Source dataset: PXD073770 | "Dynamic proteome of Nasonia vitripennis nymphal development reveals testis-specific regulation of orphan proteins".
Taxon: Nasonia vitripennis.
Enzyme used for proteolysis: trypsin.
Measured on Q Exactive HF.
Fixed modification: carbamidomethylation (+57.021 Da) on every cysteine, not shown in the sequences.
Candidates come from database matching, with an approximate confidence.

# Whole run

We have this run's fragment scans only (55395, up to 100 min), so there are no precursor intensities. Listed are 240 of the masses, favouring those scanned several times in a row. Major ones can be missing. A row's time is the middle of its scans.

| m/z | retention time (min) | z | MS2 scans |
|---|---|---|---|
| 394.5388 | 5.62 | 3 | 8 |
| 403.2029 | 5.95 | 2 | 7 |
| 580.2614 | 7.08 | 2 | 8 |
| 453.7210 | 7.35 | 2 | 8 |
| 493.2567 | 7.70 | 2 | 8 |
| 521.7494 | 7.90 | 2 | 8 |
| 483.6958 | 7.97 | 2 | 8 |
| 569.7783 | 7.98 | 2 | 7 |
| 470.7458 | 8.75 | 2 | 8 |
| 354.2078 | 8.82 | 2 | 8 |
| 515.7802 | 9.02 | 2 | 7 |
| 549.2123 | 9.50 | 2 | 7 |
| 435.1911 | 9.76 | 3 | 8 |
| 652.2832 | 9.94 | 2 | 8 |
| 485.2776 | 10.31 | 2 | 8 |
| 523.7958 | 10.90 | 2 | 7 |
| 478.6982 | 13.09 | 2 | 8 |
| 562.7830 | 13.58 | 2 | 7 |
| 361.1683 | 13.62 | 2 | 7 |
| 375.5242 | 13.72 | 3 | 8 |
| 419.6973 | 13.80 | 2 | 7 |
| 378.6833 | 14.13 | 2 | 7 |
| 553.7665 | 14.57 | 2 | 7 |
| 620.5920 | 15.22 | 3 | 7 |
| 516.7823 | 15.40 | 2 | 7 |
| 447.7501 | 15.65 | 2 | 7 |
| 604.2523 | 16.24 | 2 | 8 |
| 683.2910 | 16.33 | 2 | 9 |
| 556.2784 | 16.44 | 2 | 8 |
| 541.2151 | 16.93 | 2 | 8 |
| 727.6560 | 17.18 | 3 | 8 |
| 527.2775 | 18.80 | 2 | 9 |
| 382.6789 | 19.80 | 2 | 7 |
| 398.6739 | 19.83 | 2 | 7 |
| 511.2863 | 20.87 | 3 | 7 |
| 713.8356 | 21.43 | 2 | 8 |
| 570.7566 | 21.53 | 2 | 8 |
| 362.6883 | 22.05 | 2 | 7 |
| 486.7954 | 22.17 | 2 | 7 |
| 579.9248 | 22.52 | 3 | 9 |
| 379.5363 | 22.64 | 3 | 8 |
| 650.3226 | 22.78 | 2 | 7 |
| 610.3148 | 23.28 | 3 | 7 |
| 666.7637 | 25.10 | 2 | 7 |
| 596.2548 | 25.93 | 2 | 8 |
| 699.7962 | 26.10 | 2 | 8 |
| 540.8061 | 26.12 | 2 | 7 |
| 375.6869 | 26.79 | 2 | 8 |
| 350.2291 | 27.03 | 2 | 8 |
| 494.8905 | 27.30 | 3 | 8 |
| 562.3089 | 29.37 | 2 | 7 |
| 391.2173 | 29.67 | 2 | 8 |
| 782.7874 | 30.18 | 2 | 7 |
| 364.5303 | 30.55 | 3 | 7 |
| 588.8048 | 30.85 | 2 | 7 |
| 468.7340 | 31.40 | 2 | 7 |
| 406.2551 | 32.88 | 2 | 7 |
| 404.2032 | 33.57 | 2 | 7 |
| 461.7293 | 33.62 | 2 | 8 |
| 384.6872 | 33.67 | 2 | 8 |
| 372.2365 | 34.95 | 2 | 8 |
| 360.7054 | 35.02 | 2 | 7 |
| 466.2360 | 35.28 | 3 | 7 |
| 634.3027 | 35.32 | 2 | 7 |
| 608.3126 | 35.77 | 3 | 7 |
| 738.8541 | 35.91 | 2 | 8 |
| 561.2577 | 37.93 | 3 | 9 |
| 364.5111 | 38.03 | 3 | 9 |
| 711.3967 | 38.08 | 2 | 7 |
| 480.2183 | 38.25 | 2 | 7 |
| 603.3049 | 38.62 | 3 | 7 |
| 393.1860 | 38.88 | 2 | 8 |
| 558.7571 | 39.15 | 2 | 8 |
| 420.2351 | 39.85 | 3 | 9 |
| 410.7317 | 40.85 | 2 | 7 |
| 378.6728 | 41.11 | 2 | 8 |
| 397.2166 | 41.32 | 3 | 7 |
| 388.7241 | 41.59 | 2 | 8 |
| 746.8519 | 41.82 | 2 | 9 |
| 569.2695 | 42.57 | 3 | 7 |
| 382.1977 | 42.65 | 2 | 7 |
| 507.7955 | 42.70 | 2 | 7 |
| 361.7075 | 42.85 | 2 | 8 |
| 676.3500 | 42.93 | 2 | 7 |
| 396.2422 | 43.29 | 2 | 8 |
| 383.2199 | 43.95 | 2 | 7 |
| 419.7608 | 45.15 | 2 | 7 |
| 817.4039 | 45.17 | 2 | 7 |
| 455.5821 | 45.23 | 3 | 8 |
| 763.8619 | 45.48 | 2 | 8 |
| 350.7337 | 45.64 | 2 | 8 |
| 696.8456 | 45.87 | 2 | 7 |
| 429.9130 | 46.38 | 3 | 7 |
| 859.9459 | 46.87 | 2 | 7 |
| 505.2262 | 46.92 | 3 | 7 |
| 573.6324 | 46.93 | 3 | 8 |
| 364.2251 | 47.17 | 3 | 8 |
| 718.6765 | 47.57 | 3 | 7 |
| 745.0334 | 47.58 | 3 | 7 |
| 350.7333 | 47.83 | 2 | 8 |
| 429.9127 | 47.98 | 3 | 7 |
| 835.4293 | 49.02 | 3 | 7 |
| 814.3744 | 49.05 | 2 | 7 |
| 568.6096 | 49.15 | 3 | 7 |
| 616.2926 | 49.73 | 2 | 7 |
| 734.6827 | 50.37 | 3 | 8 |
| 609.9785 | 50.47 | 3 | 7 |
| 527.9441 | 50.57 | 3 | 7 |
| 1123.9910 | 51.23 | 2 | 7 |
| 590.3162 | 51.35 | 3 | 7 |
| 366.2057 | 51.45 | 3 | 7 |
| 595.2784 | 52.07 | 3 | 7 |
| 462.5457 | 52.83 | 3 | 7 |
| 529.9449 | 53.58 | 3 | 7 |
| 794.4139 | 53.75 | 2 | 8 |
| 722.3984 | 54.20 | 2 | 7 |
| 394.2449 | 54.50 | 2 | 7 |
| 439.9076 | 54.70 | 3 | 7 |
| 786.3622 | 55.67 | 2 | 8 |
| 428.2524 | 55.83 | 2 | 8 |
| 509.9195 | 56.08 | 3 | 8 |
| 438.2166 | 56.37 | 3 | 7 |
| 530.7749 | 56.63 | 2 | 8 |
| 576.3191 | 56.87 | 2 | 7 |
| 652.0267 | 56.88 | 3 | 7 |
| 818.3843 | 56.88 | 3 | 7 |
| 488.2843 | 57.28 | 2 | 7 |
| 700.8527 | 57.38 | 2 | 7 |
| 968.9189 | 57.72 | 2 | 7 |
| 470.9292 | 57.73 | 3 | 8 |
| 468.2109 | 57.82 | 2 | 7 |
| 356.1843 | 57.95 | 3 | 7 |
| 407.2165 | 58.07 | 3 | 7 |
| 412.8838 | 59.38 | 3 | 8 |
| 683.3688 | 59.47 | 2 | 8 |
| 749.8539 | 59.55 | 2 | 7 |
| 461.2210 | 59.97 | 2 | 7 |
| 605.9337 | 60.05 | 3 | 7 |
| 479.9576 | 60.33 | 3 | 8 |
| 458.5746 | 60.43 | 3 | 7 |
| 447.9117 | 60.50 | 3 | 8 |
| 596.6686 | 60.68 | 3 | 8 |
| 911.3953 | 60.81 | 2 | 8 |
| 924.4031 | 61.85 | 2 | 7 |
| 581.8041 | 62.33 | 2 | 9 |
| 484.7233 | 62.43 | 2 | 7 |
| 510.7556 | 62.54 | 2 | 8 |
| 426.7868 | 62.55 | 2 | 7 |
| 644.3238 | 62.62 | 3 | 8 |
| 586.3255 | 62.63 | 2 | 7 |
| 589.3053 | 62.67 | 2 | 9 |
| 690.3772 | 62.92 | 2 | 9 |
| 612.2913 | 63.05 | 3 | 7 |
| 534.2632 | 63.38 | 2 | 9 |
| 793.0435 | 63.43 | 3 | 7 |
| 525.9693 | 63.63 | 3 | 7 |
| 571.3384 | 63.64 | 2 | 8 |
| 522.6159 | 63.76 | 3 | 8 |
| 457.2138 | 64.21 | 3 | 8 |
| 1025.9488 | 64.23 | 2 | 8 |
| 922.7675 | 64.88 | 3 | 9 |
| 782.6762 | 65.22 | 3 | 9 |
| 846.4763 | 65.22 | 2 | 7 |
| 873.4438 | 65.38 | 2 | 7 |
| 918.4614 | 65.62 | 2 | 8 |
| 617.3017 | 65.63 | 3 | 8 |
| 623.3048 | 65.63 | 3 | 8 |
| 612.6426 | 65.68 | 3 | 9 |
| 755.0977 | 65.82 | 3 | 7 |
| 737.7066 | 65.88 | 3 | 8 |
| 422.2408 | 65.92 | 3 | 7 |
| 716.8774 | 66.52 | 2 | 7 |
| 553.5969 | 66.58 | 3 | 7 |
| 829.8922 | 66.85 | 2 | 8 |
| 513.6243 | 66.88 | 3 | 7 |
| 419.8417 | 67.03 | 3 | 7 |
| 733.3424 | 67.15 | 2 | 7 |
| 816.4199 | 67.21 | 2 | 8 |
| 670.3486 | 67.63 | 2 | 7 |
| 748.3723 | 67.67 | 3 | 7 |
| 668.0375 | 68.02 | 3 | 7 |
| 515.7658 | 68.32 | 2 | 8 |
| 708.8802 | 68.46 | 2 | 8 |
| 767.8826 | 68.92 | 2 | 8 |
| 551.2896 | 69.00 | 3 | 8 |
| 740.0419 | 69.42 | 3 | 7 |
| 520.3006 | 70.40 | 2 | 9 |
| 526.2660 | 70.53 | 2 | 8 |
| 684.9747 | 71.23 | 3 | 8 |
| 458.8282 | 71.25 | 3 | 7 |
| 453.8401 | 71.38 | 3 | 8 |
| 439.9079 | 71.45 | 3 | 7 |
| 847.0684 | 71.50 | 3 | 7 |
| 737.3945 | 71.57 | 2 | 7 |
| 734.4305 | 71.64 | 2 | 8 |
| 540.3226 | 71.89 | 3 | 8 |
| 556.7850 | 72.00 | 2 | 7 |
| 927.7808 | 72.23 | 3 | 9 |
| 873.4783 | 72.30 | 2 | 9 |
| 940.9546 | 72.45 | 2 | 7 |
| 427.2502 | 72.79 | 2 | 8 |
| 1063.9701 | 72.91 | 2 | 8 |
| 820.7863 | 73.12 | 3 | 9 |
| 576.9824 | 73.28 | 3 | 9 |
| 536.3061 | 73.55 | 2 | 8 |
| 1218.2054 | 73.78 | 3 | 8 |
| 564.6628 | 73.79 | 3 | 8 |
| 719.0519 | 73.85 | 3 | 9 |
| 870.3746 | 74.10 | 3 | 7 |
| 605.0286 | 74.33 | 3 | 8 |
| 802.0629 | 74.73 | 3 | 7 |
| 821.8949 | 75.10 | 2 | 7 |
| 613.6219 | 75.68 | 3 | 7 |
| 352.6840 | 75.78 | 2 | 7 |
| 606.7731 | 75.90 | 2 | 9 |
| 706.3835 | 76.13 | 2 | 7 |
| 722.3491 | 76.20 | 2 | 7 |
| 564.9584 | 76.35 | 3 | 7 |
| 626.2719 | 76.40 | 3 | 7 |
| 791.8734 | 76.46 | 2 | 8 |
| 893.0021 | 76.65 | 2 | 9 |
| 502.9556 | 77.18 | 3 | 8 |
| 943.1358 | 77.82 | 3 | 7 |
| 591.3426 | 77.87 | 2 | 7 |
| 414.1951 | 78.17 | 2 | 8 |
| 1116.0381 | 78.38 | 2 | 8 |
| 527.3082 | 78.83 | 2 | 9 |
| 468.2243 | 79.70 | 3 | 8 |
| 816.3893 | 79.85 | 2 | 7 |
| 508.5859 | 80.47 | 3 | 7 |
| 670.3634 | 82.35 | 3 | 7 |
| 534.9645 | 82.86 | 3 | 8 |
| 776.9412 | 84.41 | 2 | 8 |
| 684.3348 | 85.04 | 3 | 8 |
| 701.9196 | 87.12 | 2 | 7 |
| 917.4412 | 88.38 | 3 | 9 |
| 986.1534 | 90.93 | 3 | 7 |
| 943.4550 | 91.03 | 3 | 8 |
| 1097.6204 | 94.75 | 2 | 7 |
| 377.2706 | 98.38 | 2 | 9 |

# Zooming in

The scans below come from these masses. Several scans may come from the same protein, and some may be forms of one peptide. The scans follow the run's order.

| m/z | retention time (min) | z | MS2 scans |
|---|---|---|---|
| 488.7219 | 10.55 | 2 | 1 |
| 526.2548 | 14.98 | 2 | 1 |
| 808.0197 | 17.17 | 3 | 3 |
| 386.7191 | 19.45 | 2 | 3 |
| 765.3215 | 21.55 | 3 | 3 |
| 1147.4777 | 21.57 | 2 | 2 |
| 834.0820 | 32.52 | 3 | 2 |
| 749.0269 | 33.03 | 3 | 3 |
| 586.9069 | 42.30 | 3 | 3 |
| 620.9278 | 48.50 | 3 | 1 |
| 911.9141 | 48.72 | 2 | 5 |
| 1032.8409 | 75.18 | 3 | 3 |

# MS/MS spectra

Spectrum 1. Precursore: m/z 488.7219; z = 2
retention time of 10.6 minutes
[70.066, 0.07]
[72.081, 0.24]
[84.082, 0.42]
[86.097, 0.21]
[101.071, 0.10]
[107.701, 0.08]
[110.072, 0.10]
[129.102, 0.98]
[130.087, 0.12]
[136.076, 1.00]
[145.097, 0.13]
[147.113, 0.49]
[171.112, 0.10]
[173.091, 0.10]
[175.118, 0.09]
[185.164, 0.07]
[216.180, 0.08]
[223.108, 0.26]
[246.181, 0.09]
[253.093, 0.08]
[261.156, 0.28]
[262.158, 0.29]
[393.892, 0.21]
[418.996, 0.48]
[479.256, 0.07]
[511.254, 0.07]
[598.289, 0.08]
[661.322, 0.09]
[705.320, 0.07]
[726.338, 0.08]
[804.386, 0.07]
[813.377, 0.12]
Potential peptides: {"YSQSYSNK": "high, 99%"}
Source protein: Tumor suppressor candidate 3 (A0A7M7LME2)
Marked peaks:
m/z 84.08: immonium K-NH3
m/z 101.07: immonium Q
m/z 129.10: y1-H2O
m/z 130.09: y1-NH3
m/z 136.08: immonium Y
m/z 147.11: y1
m/z 223.11: a2
m/z 261.16: y2
m/z 511.25: y4
m/z 598.29: y5
m/z 726.34: y6
m/z 813.38: y7

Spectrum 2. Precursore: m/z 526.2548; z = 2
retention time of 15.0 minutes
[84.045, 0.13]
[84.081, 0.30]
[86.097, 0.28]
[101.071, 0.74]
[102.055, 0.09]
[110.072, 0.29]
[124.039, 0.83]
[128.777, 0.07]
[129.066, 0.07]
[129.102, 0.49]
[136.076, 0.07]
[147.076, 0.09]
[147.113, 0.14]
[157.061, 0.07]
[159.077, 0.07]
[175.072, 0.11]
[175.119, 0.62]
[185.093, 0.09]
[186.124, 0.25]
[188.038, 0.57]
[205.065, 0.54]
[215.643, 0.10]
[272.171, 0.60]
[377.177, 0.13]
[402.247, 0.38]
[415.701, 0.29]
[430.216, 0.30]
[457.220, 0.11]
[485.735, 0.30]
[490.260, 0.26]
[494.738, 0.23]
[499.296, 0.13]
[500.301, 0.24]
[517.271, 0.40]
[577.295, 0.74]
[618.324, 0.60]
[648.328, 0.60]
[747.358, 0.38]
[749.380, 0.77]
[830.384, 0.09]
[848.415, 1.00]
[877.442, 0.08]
Potential peptides: {"SSQTASLSDR": "high, 99%"}
Source protein: Tumor suppressor candidate 3 (A0A7M7LME2)
Marked peaks:
m/z 84.05: immonium Q-NH3
m/z 86.10: immonium L/I
m/z 101.07: immonium Q
m/z 147.08: a2
m/z 157.06: b2-H2O
m/z 175.07: b2
m/z 175.12: y1
m/z 377.18: y3
m/z 430.22: y8-H2O++
m/z 490.26: y4
m/z 577.30: y5
m/z 648.33: y6
m/z 749.38: y7
m/z 877.44: y8
Apparently also in the isolation window: GM(+15.99)TETDLNR, 2+, precursor 526.74. Ions: b2 205.07, y3 402.25, y4 517.27, y5 618.32, y7 848.42

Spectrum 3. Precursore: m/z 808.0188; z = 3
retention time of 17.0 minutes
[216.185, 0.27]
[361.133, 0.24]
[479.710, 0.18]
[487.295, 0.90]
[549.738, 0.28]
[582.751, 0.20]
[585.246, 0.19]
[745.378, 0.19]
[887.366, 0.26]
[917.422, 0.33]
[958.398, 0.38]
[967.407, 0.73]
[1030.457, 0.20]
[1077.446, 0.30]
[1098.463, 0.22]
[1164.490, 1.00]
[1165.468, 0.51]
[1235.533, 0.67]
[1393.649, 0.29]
Potential peptides: {"SSGEKPDDAAASAASCGDEEPSRK": "fairly high, 90%"}
Source protein: Uncharacterized protein (A0A7M7H1Q6)
Marked peaks:
m/z 361.13: b4
m/z 479.71: b10++
m/z 487.30: y4
m/z 549.74: b12-H2O++
m/z 582.75: y10++
m/z 585.25: b13-H2O++
m/z 745.38: y6
m/z 887.37: b9
m/z 917.42: y8
m/z 958.40: b10
m/z 967.41: y19++
m/z 1077.45: y9
m/z 1098.46: b12-H2O
m/z 1164.49: y10
m/z 1235.53: y11

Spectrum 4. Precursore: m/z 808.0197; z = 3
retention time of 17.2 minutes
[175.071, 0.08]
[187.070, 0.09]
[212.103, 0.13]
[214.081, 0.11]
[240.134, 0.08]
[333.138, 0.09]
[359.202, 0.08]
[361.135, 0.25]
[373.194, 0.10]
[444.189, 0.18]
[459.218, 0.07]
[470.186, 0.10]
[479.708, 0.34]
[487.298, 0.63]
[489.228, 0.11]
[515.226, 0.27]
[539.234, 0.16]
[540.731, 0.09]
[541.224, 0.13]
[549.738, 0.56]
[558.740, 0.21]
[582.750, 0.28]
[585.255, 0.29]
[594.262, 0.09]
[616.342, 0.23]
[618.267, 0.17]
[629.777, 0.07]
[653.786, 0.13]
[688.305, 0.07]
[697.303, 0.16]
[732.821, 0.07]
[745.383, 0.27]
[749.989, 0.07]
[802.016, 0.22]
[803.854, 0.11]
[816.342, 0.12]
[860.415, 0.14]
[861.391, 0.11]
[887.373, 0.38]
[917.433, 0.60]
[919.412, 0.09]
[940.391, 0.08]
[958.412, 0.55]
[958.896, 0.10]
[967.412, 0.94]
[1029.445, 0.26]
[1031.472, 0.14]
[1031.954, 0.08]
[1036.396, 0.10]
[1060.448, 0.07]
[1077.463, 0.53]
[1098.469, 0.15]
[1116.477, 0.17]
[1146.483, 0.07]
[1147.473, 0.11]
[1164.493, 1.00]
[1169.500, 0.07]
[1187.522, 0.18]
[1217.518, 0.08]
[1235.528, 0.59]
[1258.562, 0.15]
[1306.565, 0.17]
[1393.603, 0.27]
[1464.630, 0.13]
Same precursor as scan 3 and at about the same time. Shared peaks include that scan's y4, y6, y8, y9, y10, y10++, y11 and y19++.
Potential peptides: {"SSGEKPDDAAASAASCGDEEPSRK": "high, 99%"}
Source protein: Uncharacterized protein (A0A7M7H1Q6)
Marked peaks:
m/z 175.07: b2
m/z 187.07: internal-GE
m/z 214.08: b3-H2O
m/z 333.14: a4
m/z 361.14: b4
m/z 373.19: y6++
m/z 444.19: b9++
m/z 459.22: y8++
m/z 470.19: internal-PDDAA
m/z 479.71: b10++
m/z 487.30: y4
m/z 489.23: b5
m/z 515.23: b11++
m/z 539.23: y9++
m/z 541.22: internal-PDDAAA
m/z 549.74: b12-H2O++
m/z 558.74: b12++
m/z 582.75: y10++
m/z 585.26: b13-H2O++
m/z 594.26: b13++
m/z 616.34: y5
m/z 618.27: y11++
m/z 629.78: b14++
m/z 653.79: y12++
m/z 688.31: y13-H2O++
m/z 697.30: y13++
m/z 732.82: y14++
m/z 745.38: y6
m/z 802.02: prec-H2O+++
m/z 803.85: y16++
m/z 816.34: b8
m/z 860.42: y7
m/z 887.37: b9
m/z 917.43: y8
m/z 940.39: b10-H2O
m/z 958.41: b10
m/z 958.90: y19-NH3++
m/z 967.41: y19++
m/z 1029.45: b11
m/z 1077.46: y9
m/z 1098.47: b12-H2O
m/z 1116.48: b12
m/z 1146.48: y10-H2O
m/z 1147.47: y10-NH3
m/z 1164.49: y10
m/z 1169.50: b13-H2O
m/z 1187.52: b13
m/z 1217.52: y11-H2O
m/z 1235.53: y11
m/z 1258.56: b14
m/z 1306.57: y12
m/z 1393.60: y13
m/z 1464.63: y14

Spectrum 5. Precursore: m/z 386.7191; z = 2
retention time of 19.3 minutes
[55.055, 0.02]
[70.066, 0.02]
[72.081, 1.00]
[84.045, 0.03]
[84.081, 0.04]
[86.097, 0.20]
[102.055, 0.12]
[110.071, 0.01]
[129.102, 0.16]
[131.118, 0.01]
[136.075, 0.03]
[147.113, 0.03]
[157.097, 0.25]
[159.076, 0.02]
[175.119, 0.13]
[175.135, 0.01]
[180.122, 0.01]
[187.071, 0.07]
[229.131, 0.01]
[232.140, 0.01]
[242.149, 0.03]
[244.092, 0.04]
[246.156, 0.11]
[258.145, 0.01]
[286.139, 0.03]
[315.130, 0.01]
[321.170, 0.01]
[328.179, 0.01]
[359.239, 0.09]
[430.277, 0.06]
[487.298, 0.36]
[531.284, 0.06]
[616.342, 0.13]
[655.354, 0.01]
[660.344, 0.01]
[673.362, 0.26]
Potential peptides: {"VGEGALAR": "high, 99%"}
Source protein: Uncharacterized protein (A0A7M7H1Q6)
Marked peaks:
m/z 72.08: immonium V
m/z 84.05: immonium E-H2O
m/z 86.10: immonium L/I
m/z 102.06: immonium E
m/z 129.10: a2
m/z 157.10: b2
m/z 159.08: internal-GE-CO
m/z 175.12: y1
m/z 187.07: internal-GE
m/z 229.13: y2-NH3
m/z 242.15: internal-GAL
m/z 244.09: internal-GEG
m/z 246.16: y2
m/z 258.15: a3
m/z 286.14: b3
m/z 315.13: internal-GEGA
m/z 328.18: y7-H2O++
m/z 359.24: y3
m/z 430.28: y4
m/z 487.30: y5
m/z 616.34: y6
m/z 655.35: y7-H2O
m/z 673.36: y7

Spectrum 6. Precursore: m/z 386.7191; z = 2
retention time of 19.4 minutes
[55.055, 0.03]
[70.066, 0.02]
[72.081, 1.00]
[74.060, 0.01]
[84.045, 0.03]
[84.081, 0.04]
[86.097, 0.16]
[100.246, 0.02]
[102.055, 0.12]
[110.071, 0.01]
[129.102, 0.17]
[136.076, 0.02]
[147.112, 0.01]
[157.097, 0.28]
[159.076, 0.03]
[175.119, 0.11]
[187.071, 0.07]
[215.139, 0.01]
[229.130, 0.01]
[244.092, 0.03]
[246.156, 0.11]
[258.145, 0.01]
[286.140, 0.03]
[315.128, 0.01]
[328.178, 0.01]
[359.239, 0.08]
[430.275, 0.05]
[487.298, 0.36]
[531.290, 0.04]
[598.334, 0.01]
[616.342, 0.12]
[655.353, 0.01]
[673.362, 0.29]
The same precursor as scan 5 and at about the same time. The peaks in common include that scan's b3, y1, y2, y3, y4, y5, y6 and y7.
Potential peptides: {"VGEGALAR": "high, 99%"}
Source protein: Uncharacterized protein (A0A7M7H1Q6)
Marked peaks:
m/z 72.08: immonium V
m/z 84.05: immonium E-H2O
m/z 86.10: immonium L/I
m/z 102.06: immonium E
m/z 129.10: a2
m/z 157.10: b2
m/z 159.08: internal-GE-CO
m/z 175.12: y1
m/z 187.07: internal-GE
m/z 229.13: y2-NH3
m/z 244.09: internal-GEG
m/z 246.16: y2
m/z 258.15: a3
m/z 286.14: b3
m/z 315.13: internal-GEGA
m/z 328.18: y7-H2O++
m/z 359.24: y3
m/z 430.28: y4
m/z 487.30: y5
m/z 598.33: y6-H2O
m/z 616.34: y6
m/z 655.35: y7-H2O
m/z 673.36: y7

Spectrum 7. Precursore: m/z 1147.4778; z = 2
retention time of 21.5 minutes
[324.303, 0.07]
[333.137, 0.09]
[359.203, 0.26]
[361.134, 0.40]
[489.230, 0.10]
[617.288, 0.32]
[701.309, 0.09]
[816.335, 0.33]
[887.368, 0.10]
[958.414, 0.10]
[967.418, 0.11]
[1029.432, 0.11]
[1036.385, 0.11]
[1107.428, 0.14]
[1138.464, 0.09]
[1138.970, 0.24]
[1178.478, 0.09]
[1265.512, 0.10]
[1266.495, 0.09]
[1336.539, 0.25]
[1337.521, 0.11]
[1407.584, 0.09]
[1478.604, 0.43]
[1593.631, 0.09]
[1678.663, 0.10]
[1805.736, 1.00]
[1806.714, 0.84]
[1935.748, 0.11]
Relative to scan 3, the neutral mass is about 128.09 Da lighter. Recurring here: scan 3's b4, b9 and b10. Moved by the same mass: that scan's y4 to 359.20 (y3 here), y6 to 617.29 (y5 here), y10 to 1036.39 (y9 here), y11 to 1107.43 (y10 here).
Potential peptides: {"SSGEKPDDAAASAASCGDEEPSR": "high, 99%"}
Source protein: Uncharacterized protein (A0A7M7H1Q6)
Marked peaks:
m/z 359.20: y3
m/z 361.13: b4
m/z 489.23: b5
m/z 617.29: y5
m/z 701.31: b7
m/z 816.34: b8
m/z 887.37: b9
m/z 958.41: b10
m/z 967.42: y19++
m/z 1029.43: b11
m/z 1036.39: y9
m/z 1107.43: y10
m/z 1138.46: prec-H2O++
m/z 1138.97: prec-NH3++
m/z 1178.48: y11
m/z 1265.51: y12
m/z 1336.54: y13
m/z 1407.58: y14
m/z 1478.60: y15
m/z 1593.63: y16
m/z 1805.74: y18
m/z 1806.71: b19
m/z 1935.75: b20

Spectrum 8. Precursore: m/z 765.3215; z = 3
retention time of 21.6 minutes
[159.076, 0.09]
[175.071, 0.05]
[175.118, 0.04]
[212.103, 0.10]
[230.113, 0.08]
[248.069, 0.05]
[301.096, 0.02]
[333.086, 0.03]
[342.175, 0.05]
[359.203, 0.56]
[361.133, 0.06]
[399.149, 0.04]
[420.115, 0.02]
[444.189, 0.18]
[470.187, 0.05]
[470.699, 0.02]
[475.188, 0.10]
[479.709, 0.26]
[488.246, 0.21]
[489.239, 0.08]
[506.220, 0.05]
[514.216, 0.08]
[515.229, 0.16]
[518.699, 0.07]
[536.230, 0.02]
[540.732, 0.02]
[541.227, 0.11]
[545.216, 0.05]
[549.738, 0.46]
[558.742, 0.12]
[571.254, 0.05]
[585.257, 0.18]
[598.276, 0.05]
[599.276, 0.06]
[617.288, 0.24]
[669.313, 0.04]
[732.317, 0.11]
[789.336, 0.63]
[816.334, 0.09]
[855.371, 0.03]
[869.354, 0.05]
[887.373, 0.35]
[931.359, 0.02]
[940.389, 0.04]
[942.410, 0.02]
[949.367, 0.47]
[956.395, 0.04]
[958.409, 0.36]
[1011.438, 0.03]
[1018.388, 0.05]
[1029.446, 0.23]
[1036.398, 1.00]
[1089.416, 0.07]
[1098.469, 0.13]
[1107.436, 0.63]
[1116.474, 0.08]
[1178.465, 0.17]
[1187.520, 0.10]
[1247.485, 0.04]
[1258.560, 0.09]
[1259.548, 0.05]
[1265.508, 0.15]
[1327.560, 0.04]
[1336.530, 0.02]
The same neutral mass as scan 7, at another charge and at about the same time. Recurring here: that scan's b11, y3, y5, y9, y10, y11, y12 and y13.
Potential peptides: {"SSGEKPDDAAASAASCGDEEPSR": "high, 99%"}
Source protein: Uncharacterized protein (A0A7M7H1Q6)
Marked peaks:
m/z 159.08: internal-AS
m/z 175.07: b2
m/z 175.12: y1
m/z 212.10: internal-AAS-H2O
m/z 230.11: internal-AAS
m/z 248.07: internal-SC
m/z 333.09: internal-CGD
m/z 342.18: y3-NH3
m/z 359.20: y3
m/z 361.13: b4
m/z 399.15: internal-PDDA
m/z 420.12: internal-SCGD
m/z 444.19: b9++
m/z 470.19: internal-PDDAA
m/z 470.70: b10-H2O++
m/z 475.19: y8++
m/z 479.71: b10++
m/z 488.25: y4
m/z 506.22: b11-H2O++
m/z 515.23: b11++
m/z 518.70: y9++
m/z 541.23: internal-PDDAAA
m/z 545.22: y10-H2O++
m/z 549.74: b12-H2O++
m/z 558.74: b12++
m/z 585.26: b13-H2O++
m/z 599.28: y5-H2O
m/z 617.29: y5
m/z 732.32: y6
m/z 789.34: y7
m/z 816.33: b8
m/z 869.35: b9-H2O
m/z 887.37: b9
m/z 931.36: y8-H2O
m/z 940.39: b10-H2O
m/z 949.37: y8
m/z 958.41: b10
m/z 1011.44: b11-H2O
m/z 1018.39: y9-H2O
m/z 1029.45: b11
m/z 1036.40: y9
m/z 1089.42: y10-H2O
m/z 1098.47: b12-H2O
m/z 1107.44: y10
m/z 1116.47: b12
m/z 1178.47: y11
m/z 1187.52: b13
m/z 1247.49: y12-H2O
m/z 1258.56: b14
m/z 1265.51: y12
m/z 1327.56: b15-H2O
m/z 1336.53: y13

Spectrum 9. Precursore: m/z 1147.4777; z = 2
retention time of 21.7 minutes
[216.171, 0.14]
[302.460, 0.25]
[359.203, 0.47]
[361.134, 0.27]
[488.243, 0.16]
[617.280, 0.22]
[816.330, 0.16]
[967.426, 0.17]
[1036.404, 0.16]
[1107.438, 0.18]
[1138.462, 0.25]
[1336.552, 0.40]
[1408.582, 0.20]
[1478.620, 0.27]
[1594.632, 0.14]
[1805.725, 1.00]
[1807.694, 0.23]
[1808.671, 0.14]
Same precursor as scan 7 and at about the same time. Shared peaks include scan 7's y3, y5, y9, y10, y13, y15, y18 and y19++.
Potential peptides: {"SSGEKPDDAAASAASCGDEEPSR": "fairly high, 90%"}
Source protein: Uncharacterized protein (A0A7M7H1Q6)
Marked peaks:
m/z 359.20: y3
m/z 361.13: b4
m/z 488.24: y4
m/z 617.28: y5
m/z 816.33: b8
m/z 967.43: y19++
m/z 1036.40: y9
m/z 1107.44: y10
m/z 1138.46: prec-H2O++
m/z 1336.55: y13
m/z 1478.62: y15
m/z 1805.73: y18

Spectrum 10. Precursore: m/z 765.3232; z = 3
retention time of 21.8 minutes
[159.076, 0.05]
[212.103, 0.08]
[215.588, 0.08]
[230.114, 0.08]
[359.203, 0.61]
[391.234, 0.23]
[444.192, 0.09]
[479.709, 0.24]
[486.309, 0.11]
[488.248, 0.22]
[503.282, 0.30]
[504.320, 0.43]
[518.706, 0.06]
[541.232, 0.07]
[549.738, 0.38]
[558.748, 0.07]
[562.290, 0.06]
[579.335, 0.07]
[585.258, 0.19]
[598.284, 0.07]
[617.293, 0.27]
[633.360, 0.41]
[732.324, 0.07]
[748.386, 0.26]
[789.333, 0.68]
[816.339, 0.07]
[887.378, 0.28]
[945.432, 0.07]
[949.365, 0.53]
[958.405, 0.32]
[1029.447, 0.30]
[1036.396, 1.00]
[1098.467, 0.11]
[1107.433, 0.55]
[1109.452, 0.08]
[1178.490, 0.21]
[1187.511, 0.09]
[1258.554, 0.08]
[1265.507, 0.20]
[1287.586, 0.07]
Same precursor as scan 8 and at about the same time. The peaks in common include scan 8's y6, y7, y8, y9, y9++, y10, y11 and y12.
Potential peptides: {"SSGEKPDDAAASAASCGDEEPSR": "high, 99%"}
Source protein: Uncharacterized protein (A0A7M7H1Q6)
Marked peaks:
m/z 159.08: internal-AS
m/z 212.10: internal-AAS-H2O
m/z 230.11: internal-AAS
m/z 359.20: y3
m/z 444.19: b9++
m/z 479.71: b10++
m/z 488.25: y4
m/z 518.71: y9++
m/z 549.74: b12-H2O++
m/z 558.75: b12++
m/z 585.26: b13-H2O++
m/z 617.29: y5
m/z 732.32: y6
m/z 789.33: y7
m/z 816.34: b8
m/z 887.38: b9
m/z 949.37: y8
m/z 958.41: b10
m/z 1029.45: b11
m/z 1036.40: y9
m/z 1098.47: b12-H2O
m/z 1107.43: y10
m/z 1178.49: y11
m/z 1187.51: b13
m/z 1258.55: b14
m/z 1265.51: y12

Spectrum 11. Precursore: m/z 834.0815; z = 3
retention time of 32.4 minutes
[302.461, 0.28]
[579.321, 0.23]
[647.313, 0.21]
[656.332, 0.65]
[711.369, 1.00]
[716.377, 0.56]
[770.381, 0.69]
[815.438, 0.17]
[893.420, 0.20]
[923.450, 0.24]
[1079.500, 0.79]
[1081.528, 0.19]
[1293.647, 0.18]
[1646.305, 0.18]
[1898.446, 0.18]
Potential peptides: {"VRVEGDNPPDKPDEHVHGIFSR": "fairly high, 90%"}
Source protein: Uncharacterized protein (A0A7M7H1Q6)
Marked peaks:
m/z 579.32: y5
m/z 647.31: y11++
m/z 656.33: b6
m/z 711.37: y12++
m/z 716.38: y6
m/z 770.38: b7
m/z 815.44: y7
m/z 1079.50: b10
m/z 1081.53: y9
m/z 1293.65: y11

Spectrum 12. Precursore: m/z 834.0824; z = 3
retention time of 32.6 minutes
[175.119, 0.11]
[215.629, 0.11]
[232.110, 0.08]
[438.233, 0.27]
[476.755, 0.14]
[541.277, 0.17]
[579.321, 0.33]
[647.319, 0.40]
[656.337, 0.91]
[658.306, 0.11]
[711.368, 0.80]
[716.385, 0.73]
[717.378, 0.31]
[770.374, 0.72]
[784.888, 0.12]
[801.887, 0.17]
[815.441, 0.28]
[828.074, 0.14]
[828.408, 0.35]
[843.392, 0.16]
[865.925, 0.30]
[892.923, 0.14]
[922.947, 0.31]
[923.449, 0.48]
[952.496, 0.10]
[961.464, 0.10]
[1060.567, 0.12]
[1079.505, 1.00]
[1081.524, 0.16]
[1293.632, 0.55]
Same precursor as scan 11 and at about the same time. The peaks in common include scan 11's b7, b10, y5, y6, y7, y11, y11++ and y12++.
Potential peptides: {"VRVEGDNPPDKPDEHVHGIFSR": "fairly high, 90%"}
Source protein: Uncharacterized protein (A0A7M7H1Q6)
Marked peaks:
m/z 175.12: y1
m/z 438.23: internal-PPDK
m/z 476.76: y8++
m/z 541.28: y9++
m/z 579.32: y5
m/z 647.32: y11++
m/z 656.34: b6
m/z 711.37: y12++
m/z 716.39: y6
m/z 770.37: b7
m/z 815.44: y7
m/z 828.07: prec-H2O+++
m/z 828.41: prec-NH3+++
m/z 843.39: b15++
m/z 865.93: y15++
m/z 892.92: b16++
m/z 922.95: y16++
m/z 923.45: y16++ isotope
m/z 952.50: y8
m/z 961.46: b17++
m/z 1079.51: b10
m/z 1293.63: y11

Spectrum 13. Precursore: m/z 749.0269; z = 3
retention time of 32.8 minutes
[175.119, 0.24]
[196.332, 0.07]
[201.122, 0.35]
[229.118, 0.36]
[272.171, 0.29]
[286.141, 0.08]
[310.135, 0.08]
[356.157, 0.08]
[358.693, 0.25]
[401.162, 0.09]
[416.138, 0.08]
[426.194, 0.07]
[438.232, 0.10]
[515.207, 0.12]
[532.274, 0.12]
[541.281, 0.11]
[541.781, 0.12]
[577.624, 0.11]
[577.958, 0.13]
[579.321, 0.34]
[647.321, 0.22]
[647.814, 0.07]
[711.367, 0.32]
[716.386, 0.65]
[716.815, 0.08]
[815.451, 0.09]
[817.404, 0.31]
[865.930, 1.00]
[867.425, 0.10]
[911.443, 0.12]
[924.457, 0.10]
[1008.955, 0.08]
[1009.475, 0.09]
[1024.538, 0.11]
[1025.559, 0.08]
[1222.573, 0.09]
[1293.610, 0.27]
Against scan 11, the neutral mass is about 255.16 Da lighter. Recurring here: scan 11's y5, y6, y7, y11++ and y12++. Shifted by that mass: scan 11's b6 to 401.16 (b4 here), b7 to 515.21 (b5 here).
Potential peptides: {"VEGDNPPDKPDEHVHGIFSR": "high, 99%"}
Source protein: Uncharacterized protein (A0A7M7H1Q6)
Marked peaks:
m/z 175.12: y1
m/z 201.12: a2
m/z 229.12: b2
m/z 286.14: b3
m/z 358.69: y6++
m/z 401.16: b4
m/z 416.14: internal-EGDN
m/z 438.23: internal-PPDK
m/z 515.21: b5
m/z 532.27: y9-H2O++
m/z 541.28: y9++
m/z 541.78: y9++ isotope
m/z 579.32: y5
m/z 647.32: y11++
m/z 711.37: y12++
m/z 716.39: y6
m/z 815.45: y7
m/z 817.40: y14++
m/z 865.93: y15++
m/z 1293.61: y11

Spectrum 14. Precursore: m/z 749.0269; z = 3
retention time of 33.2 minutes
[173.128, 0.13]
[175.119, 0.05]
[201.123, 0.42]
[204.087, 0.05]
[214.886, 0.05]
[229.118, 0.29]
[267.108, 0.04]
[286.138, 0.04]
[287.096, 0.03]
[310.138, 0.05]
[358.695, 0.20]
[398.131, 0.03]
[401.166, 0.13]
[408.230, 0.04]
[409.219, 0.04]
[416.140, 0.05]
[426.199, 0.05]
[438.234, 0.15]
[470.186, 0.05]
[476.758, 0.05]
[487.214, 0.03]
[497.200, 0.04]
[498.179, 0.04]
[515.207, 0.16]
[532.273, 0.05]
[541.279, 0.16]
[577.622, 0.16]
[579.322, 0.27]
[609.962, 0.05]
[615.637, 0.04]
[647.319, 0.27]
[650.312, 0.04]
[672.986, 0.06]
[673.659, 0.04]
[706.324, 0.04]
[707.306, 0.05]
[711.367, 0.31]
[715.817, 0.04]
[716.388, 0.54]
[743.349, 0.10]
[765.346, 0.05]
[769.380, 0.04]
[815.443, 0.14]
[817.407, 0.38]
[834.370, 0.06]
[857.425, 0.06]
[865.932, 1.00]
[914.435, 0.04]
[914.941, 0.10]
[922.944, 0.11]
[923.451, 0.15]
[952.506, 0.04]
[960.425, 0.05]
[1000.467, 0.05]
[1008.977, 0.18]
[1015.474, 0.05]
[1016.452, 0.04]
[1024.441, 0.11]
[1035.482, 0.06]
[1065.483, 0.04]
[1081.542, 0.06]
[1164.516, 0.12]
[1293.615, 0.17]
The same precursor as scan 13 and at about the same time. Shared peaks include scan 13's y6++, y7, y9++, y11, y11++, y12++, y14++ and y15++.
Potential peptides: {"VEGDNPPDKPDEHVHGIFSR": "high, 99%"}
Source protein: Uncharacterized protein (A0A7M7H1Q6)
Marked peaks:
m/z 175.12: y1
m/z 201.12: a2
m/z 229.12: b2
m/z 267.11: internal-EH
m/z 286.14: b3
m/z 287.10: internal-GDN
m/z 310.14: internal-PPD
m/z 358.70: y6++
m/z 401.17: b4
m/z 408.23: y7++
m/z 409.22: y3
m/z 416.14: internal-EGDN
m/z 438.23: internal-PPDK
m/z 476.76: y8++
m/z 487.21: a5
m/z 497.20: b5-H2O
m/z 498.18: b5-NH3
m/z 515.21: b5
m/z 532.27: y9-H2O++
m/z 541.28: y9++
m/z 579.32: y5
m/z 647.32: y11++
m/z 650.31: internal-PPDKPD
m/z 672.99: y18+++
m/z 707.31: b13-NH3++
m/z 711.37: y12++
m/z 715.82: b13++
m/z 716.39: y6
m/z 743.35: prec-NH3+++
m/z 765.35: b14++
m/z 815.44: y7
m/z 817.41: y14++
m/z 857.43: y15-NH3++
m/z 865.93: y15++
m/z 914.44: y16-NH3++
m/z 922.94: y16++
m/z 923.45: y16++ isotope
m/z 952.51: y8
m/z 1000.47: y18-NH3++
m/z 1008.98: y18++
m/z 1081.54: y9
m/z 1164.52: b11
m/z 1293.62: y11

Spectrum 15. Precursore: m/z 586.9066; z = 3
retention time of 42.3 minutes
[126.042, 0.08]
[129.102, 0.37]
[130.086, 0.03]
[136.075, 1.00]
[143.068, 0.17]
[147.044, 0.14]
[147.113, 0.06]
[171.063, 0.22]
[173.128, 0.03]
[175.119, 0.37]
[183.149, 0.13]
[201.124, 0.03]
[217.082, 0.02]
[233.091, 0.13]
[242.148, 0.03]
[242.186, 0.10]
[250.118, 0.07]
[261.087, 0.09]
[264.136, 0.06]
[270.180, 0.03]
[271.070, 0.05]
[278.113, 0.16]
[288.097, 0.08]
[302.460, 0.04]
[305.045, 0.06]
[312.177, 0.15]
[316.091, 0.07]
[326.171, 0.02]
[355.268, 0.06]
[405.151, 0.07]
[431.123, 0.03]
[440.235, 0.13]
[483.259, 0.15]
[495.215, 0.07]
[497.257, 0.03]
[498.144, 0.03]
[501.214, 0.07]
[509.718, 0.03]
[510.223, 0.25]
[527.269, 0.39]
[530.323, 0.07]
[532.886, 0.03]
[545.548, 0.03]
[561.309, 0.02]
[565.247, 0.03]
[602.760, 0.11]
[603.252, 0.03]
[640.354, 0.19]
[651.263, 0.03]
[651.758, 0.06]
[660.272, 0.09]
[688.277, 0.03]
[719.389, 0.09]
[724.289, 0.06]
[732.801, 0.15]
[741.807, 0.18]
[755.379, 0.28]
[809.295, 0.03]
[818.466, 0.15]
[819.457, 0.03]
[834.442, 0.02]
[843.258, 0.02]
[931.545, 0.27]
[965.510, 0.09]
Potential peptides: unknown

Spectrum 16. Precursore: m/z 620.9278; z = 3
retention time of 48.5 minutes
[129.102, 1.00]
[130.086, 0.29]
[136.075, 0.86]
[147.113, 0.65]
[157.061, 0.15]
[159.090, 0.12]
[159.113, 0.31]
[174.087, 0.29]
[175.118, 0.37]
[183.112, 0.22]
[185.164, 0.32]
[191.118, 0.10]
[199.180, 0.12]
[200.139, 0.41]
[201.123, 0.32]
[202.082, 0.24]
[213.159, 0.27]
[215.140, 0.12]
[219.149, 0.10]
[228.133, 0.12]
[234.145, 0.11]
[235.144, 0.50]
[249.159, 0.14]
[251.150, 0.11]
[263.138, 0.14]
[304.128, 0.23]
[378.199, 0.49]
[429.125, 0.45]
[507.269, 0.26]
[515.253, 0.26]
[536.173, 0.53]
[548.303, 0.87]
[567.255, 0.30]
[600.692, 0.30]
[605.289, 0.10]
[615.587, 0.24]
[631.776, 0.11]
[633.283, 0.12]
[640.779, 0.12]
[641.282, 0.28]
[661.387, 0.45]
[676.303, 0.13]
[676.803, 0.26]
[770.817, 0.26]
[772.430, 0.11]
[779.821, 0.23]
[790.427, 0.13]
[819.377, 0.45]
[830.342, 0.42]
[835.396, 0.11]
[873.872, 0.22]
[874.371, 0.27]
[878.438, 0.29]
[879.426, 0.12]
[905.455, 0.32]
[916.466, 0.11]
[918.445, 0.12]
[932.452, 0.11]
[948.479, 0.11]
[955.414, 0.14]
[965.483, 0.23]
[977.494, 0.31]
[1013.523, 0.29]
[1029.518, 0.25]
Potential peptides: {"NSTEEEEVDEIGISGSK + a calcium ion in place of two protons (+37.947 Da) (site open)": "fairly high, 90%"}
Source protein: Uncharacterized protein (A0A7M7H1Q6)
Marked peaks:
m/z 129.10: y1-H2O
m/z 130.09: y1-NH3
m/z 147.11: y1
m/z 174.09: a2
m/z 202.08: b2
m/z 234.15: y2
m/z 378.20: y4
m/z 548.30: y6
m/z 661.39: y7
m/z 770.82: y14-H2O++
m/z 772.43: y8-H2O
m/z 779.82: y14++
m/z 790.43: y8
m/z 830.34: y15++
m/z 873.87: y16++
m/z 874.37: y16++ isotope
m/z 905.46: y9

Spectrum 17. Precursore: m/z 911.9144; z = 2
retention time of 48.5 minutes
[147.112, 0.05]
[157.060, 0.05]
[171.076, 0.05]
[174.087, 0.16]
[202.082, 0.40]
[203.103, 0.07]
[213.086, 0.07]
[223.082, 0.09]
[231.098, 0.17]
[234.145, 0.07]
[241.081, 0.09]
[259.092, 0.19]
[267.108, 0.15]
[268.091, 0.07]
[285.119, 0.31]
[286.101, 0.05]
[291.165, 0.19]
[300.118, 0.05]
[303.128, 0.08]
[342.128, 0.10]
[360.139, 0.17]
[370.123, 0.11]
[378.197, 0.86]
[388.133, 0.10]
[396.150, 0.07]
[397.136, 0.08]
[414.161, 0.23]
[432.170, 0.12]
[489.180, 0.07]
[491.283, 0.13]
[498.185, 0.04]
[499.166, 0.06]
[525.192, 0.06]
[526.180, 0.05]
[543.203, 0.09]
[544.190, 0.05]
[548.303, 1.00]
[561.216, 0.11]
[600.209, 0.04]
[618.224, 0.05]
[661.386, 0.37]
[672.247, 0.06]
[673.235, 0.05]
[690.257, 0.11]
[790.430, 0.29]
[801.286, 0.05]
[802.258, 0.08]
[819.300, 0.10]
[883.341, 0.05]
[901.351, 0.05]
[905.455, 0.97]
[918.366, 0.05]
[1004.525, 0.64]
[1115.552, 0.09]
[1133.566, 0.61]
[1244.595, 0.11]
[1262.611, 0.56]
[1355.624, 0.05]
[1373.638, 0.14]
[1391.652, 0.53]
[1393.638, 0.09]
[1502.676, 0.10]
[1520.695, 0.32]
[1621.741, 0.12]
Against scan 16, the neutral mass is about 37.95 Da lighter. The peaks in common include that scan's b2, y1, y2, y4, y6, y7, y8 and y9.
Potential peptides: {"NSTEEEEVDEIGISGSK": "high, 99%"}
Source protein: Uncharacterized protein (A0A7M7H1Q6)
Marked peaks:
m/z 147.11: y1
m/z 174.09: a2
m/z 202.08: b2
m/z 203.10: internal-TE-CO
m/z 213.09: internal-TE-H2O
m/z 231.10: internal-TE
m/z 234.15: y2
m/z 241.08: internal-EE-H2O
m/z 259.09: internal-EE
m/z 285.12: b3-H2O
m/z 286.10: b3-NH3
m/z 291.17: y3
m/z 303.13: b3
m/z 342.13: internal-TEE-H2O
m/z 360.14: internal-TEE
m/z 370.12: internal-EEE-H2O
m/z 378.20: y4
m/z 388.13: internal-EEE
m/z 414.16: b4-H2O
m/z 432.17: b4
m/z 489.18: internal-TEEE
m/z 491.28: y5
m/z 543.20: b5-H2O
m/z 544.19: b5-NH3
m/z 548.30: y6
m/z 561.22: b5
m/z 661.39: y7
m/z 672.25: b6-H2O
m/z 673.24: b6-NH3
m/z 690.26: b6
m/z 790.43: y8
m/z 801.29: b7-H2O
m/z 819.30: b7
m/z 905.46: y9
m/z 918.37: b8
m/z 1004.53: y10
m/z 1115.55: y11-H2O
m/z 1133.57: y11
m/z 1244.60: y12-H2O
m/z 1262.61: y12
m/z 1373.64: y13-H2O
m/z 1391.65: y13
m/z 1502.68: y14-H2O
m/z 1520.70: y14
m/z 1621.74: y15

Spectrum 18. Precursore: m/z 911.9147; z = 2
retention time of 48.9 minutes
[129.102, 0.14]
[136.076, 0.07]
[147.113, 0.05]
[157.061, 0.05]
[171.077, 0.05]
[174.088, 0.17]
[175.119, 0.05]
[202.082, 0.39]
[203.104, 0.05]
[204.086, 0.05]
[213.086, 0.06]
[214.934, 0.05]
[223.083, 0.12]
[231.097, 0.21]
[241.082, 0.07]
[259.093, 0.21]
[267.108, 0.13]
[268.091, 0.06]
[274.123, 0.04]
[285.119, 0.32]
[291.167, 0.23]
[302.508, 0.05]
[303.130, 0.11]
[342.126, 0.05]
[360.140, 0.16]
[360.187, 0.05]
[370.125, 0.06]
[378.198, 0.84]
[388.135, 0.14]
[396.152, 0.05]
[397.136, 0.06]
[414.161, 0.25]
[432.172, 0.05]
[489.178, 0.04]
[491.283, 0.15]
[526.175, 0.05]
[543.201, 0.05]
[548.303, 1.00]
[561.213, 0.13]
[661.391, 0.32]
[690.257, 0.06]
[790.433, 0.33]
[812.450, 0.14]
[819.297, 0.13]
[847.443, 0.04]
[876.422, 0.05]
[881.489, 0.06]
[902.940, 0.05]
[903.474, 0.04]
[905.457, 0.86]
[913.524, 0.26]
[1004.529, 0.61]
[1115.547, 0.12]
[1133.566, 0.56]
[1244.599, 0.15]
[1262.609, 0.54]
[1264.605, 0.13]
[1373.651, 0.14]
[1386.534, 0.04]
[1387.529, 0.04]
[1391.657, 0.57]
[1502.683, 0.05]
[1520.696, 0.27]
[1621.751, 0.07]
Same precursor as scan 17 and at about the same time. Recurring here: that scan's y8, y9, y10, y11, y12, y13, y14 and y15.
Potential peptides: {"NSTEEEEVDEIGISGSK": "high, 99%"}
Source protein: Uncharacterized protein (A0A7M7H1Q6)
Marked peaks:
m/z 129.10: y1-H2O
m/z 147.11: y1
m/z 174.09: a2
m/z 202.08: b2
m/z 203.10: internal-TE-CO
m/z 213.09: internal-TE-H2O
m/z 231.10: internal-TE
m/z 241.08: internal-EE-H2O
m/z 259.09: internal-EE
m/z 285.12: b3-H2O
m/z 291.17: y3
m/z 303.13: b3
m/z 360.14: internal-TEE
m/z 360.19: y4-H2O
m/z 370.13: internal-EEE-H2O
m/z 378.20: y4
m/z 388.14: internal-EEE
m/z 414.16: b4-H2O
m/z 432.17: b4
m/z 491.28: y5
m/z 543.20: b5-H2O
m/z 548.30: y6
m/z 561.21: b5
m/z 661.39: y7
m/z 690.26: b6
m/z 790.43: y8
m/z 819.30: b7
m/z 905.46: y9
m/z 1004.53: y10
m/z 1115.55: y11-H2O
m/z 1133.57: y11
m/z 1244.60: y12-H2O
m/z 1262.61: y12
m/z 1373.65: y13-H2O
m/z 1391.66: y13
m/z 1502.68: y14-H2O
m/z 1520.70: y14
m/z 1621.75: y15

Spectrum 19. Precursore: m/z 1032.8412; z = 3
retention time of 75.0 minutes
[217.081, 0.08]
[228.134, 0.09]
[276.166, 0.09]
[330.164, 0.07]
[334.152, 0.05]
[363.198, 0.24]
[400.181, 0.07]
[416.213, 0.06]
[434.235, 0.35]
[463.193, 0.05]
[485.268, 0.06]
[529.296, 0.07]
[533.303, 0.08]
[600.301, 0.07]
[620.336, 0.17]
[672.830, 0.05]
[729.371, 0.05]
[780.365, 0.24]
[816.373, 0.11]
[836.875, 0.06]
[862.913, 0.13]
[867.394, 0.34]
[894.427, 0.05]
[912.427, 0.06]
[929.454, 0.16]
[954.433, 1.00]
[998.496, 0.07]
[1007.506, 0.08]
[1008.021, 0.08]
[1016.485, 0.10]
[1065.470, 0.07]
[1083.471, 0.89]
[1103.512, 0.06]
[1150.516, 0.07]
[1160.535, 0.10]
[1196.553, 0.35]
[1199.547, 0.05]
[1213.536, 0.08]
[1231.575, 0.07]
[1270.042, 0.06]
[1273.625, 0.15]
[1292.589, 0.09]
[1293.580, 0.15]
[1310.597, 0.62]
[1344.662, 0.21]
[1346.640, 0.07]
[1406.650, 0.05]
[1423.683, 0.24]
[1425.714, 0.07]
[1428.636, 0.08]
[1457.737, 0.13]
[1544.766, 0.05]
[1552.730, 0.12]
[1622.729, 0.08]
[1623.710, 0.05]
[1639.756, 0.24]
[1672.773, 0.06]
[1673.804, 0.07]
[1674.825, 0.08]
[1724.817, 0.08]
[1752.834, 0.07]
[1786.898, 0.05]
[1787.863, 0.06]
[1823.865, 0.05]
Potential peptides: {"INKEDSELSSGLALSELNLESSCSVASTR": "high, 99%"}
Source protein: Uncharacterized protein (A0A7M7H1Q6)
Marked peaks:
m/z 217.08: internal-SE
m/z 228.13: b2
m/z 276.17: y2
m/z 330.16: internal-SEL
m/z 363.20: y3
m/z 400.18: b7-NH3++
m/z 434.24: y4
m/z 485.27: b4
m/z 533.30: y5
m/z 600.30: b5
m/z 620.34: y6
m/z 672.83: b13++
m/z 729.37: b14++
m/z 780.37: y7
m/z 816.37: b7
m/z 867.39: y8
m/z 929.45: b8
m/z 954.43: y9
m/z 1007.51: b19++
m/z 1016.49: b9
m/z 1065.47: y10-H2O
m/z 1083.47: y10
m/z 1103.51: b10
m/z 1160.54: b11
m/z 1196.55: y11
m/z 1273.63: b12
m/z 1292.59: y12-H2O
m/z 1293.58: y12-NH3
m/z 1310.60: y12
m/z 1344.66: b13
m/z 1406.65: y13-NH3
m/z 1423.68: y13
m/z 1457.74: b14
m/z 1544.77: b15
m/z 1552.73: y14
m/z 1622.73: y15-NH3
m/z 1639.76: y15
m/z 1673.80: b16
m/z 1752.83: y16
m/z 1786.90: b17
m/z 1823.87: y17

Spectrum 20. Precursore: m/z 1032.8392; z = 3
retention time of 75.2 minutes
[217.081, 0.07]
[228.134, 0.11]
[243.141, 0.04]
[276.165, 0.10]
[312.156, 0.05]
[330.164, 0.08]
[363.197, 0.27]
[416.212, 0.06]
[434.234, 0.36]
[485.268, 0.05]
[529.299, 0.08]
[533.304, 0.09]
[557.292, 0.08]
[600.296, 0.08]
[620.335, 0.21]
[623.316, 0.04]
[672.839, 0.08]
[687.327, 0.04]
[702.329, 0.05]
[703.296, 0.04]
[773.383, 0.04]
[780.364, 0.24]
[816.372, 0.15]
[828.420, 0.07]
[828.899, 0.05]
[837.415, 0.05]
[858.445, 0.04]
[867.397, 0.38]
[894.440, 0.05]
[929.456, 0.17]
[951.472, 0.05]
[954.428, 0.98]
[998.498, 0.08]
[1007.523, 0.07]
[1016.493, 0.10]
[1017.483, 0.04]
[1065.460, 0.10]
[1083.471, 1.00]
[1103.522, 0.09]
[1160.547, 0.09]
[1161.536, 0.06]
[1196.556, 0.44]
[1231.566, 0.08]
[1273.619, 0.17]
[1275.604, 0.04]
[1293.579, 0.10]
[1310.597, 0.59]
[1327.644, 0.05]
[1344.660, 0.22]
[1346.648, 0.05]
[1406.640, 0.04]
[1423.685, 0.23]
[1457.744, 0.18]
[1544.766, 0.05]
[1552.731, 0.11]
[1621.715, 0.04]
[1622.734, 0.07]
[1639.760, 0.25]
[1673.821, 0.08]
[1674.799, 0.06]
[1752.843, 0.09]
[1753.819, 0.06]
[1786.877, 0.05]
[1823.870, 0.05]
The same precursor as scan 19 and at about the same time. Recurring here: that scan's y10, y11, y12, y13, y14, y15, y16 and y17.
Potential peptides: {"INKEDSELSSGLALSELNLESSCSVASTR": "high, 99%"}
Source protein: Uncharacterized protein (A0A7M7H1Q6)
Marked peaks:
m/z 217.08: internal-SE
m/z 228.13: b2
m/z 243.14: b4++
m/z 276.17: y2
m/z 312.16: internal-SEL-H2O
m/z 330.16: internal-SEL
m/z 363.20: y3
m/z 434.23: y4
m/z 485.27: b4
m/z 533.30: y5
m/z 600.30: b5
m/z 620.34: y6
m/z 672.84: b13++
m/z 687.33: b6
m/z 780.36: y7
m/z 816.37: b7
m/z 828.42: b16-H2O++
m/z 828.90: b16-NH3++
m/z 837.42: b16++
m/z 867.40: y8
m/z 929.46: b8
m/z 954.43: y9
m/z 1007.52: b19++
m/z 1016.49: b9
m/z 1065.46: y10-H2O
m/z 1083.47: y10
m/z 1103.52: b10
m/z 1160.55: b11
m/z 1196.56: y11
m/z 1273.62: b12
m/z 1293.58: y12-NH3
m/z 1310.60: y12
m/z 1327.64: b13-NH3
m/z 1344.66: b13
m/z 1406.64: y13-NH3
m/z 1423.69: y13
m/z 1457.74: b14
m/z 1544.77: b15
m/z 1552.73: y14
m/z 1622.73: y15-NH3
m/z 1639.76: y15
m/z 1673.82: b16
m/z 1752.84: y16
m/z 1823.87: y17

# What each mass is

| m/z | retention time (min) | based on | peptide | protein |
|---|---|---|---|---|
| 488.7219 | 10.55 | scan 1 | YSQSYSNK | Tumor suppressor candidate 3 (A0A7M7LME2) |
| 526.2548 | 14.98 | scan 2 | SSQTASLSDR | Tumor suppressor candidate 3 (A0A7M7LME2) |
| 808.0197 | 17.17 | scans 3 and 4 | SSGEKPDDAAASAASCGDEEPSRK | Uncharacterized protein (A0A7M7H1Q6) |
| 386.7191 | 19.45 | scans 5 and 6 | VGEGALAR | Uncharacterized protein (A0A7M7H1Q6) |
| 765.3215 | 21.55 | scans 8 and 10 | SSGEKPDDAAASAASCGDEEPSR | Uncharacterized protein (A0A7M7H1Q6) |
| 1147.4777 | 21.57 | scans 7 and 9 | SSGEKPDDAAASAASCGDEEPSR | Uncharacterized protein (A0A7M7H1Q6) |
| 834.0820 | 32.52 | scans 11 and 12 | VRVEGDNPPDKPDEHVHGIFSR | Uncharacterized protein (A0A7M7H1Q6) |
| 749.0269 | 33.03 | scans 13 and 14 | VEGDNPPDKPDEHVHGIFSR | Uncharacterized protein (A0A7M7H1Q6) |
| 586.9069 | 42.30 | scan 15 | no label | - |
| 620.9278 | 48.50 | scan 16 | NSTEEEEVDEIGISGSK with a calcium ion in place of two protons (+37.947 Da); the site is not settled | Uncharacterized protein (A0A7M7H1Q6) |
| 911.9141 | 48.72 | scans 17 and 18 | NSTEEEEVDEIGISGSK | Uncharacterized protein (A0A7M7H1Q6) |
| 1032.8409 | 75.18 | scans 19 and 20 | INKEDSELSSGLALSELNLESSCSVASTR | Uncharacterized protein (A0A7M7H1Q6) |

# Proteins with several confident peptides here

- Scans 1 and 2: 2 peptides of Tumor suppressor candidate 3 (A0A7M7LME2). These scans cover residues 28-37 and 103-110 of its 331 residues.
- Scans 3, 4, 5, 6, 7, 8, 9, 10, 11, 12, 13, 14, 16, 17, 18, 19 and 20: 7 peptides of Uncharacterized protein (A0A7M7H1Q6). These scans cover residues 43-67, 90-113, 150-171 and 194-222 of its 225 residues.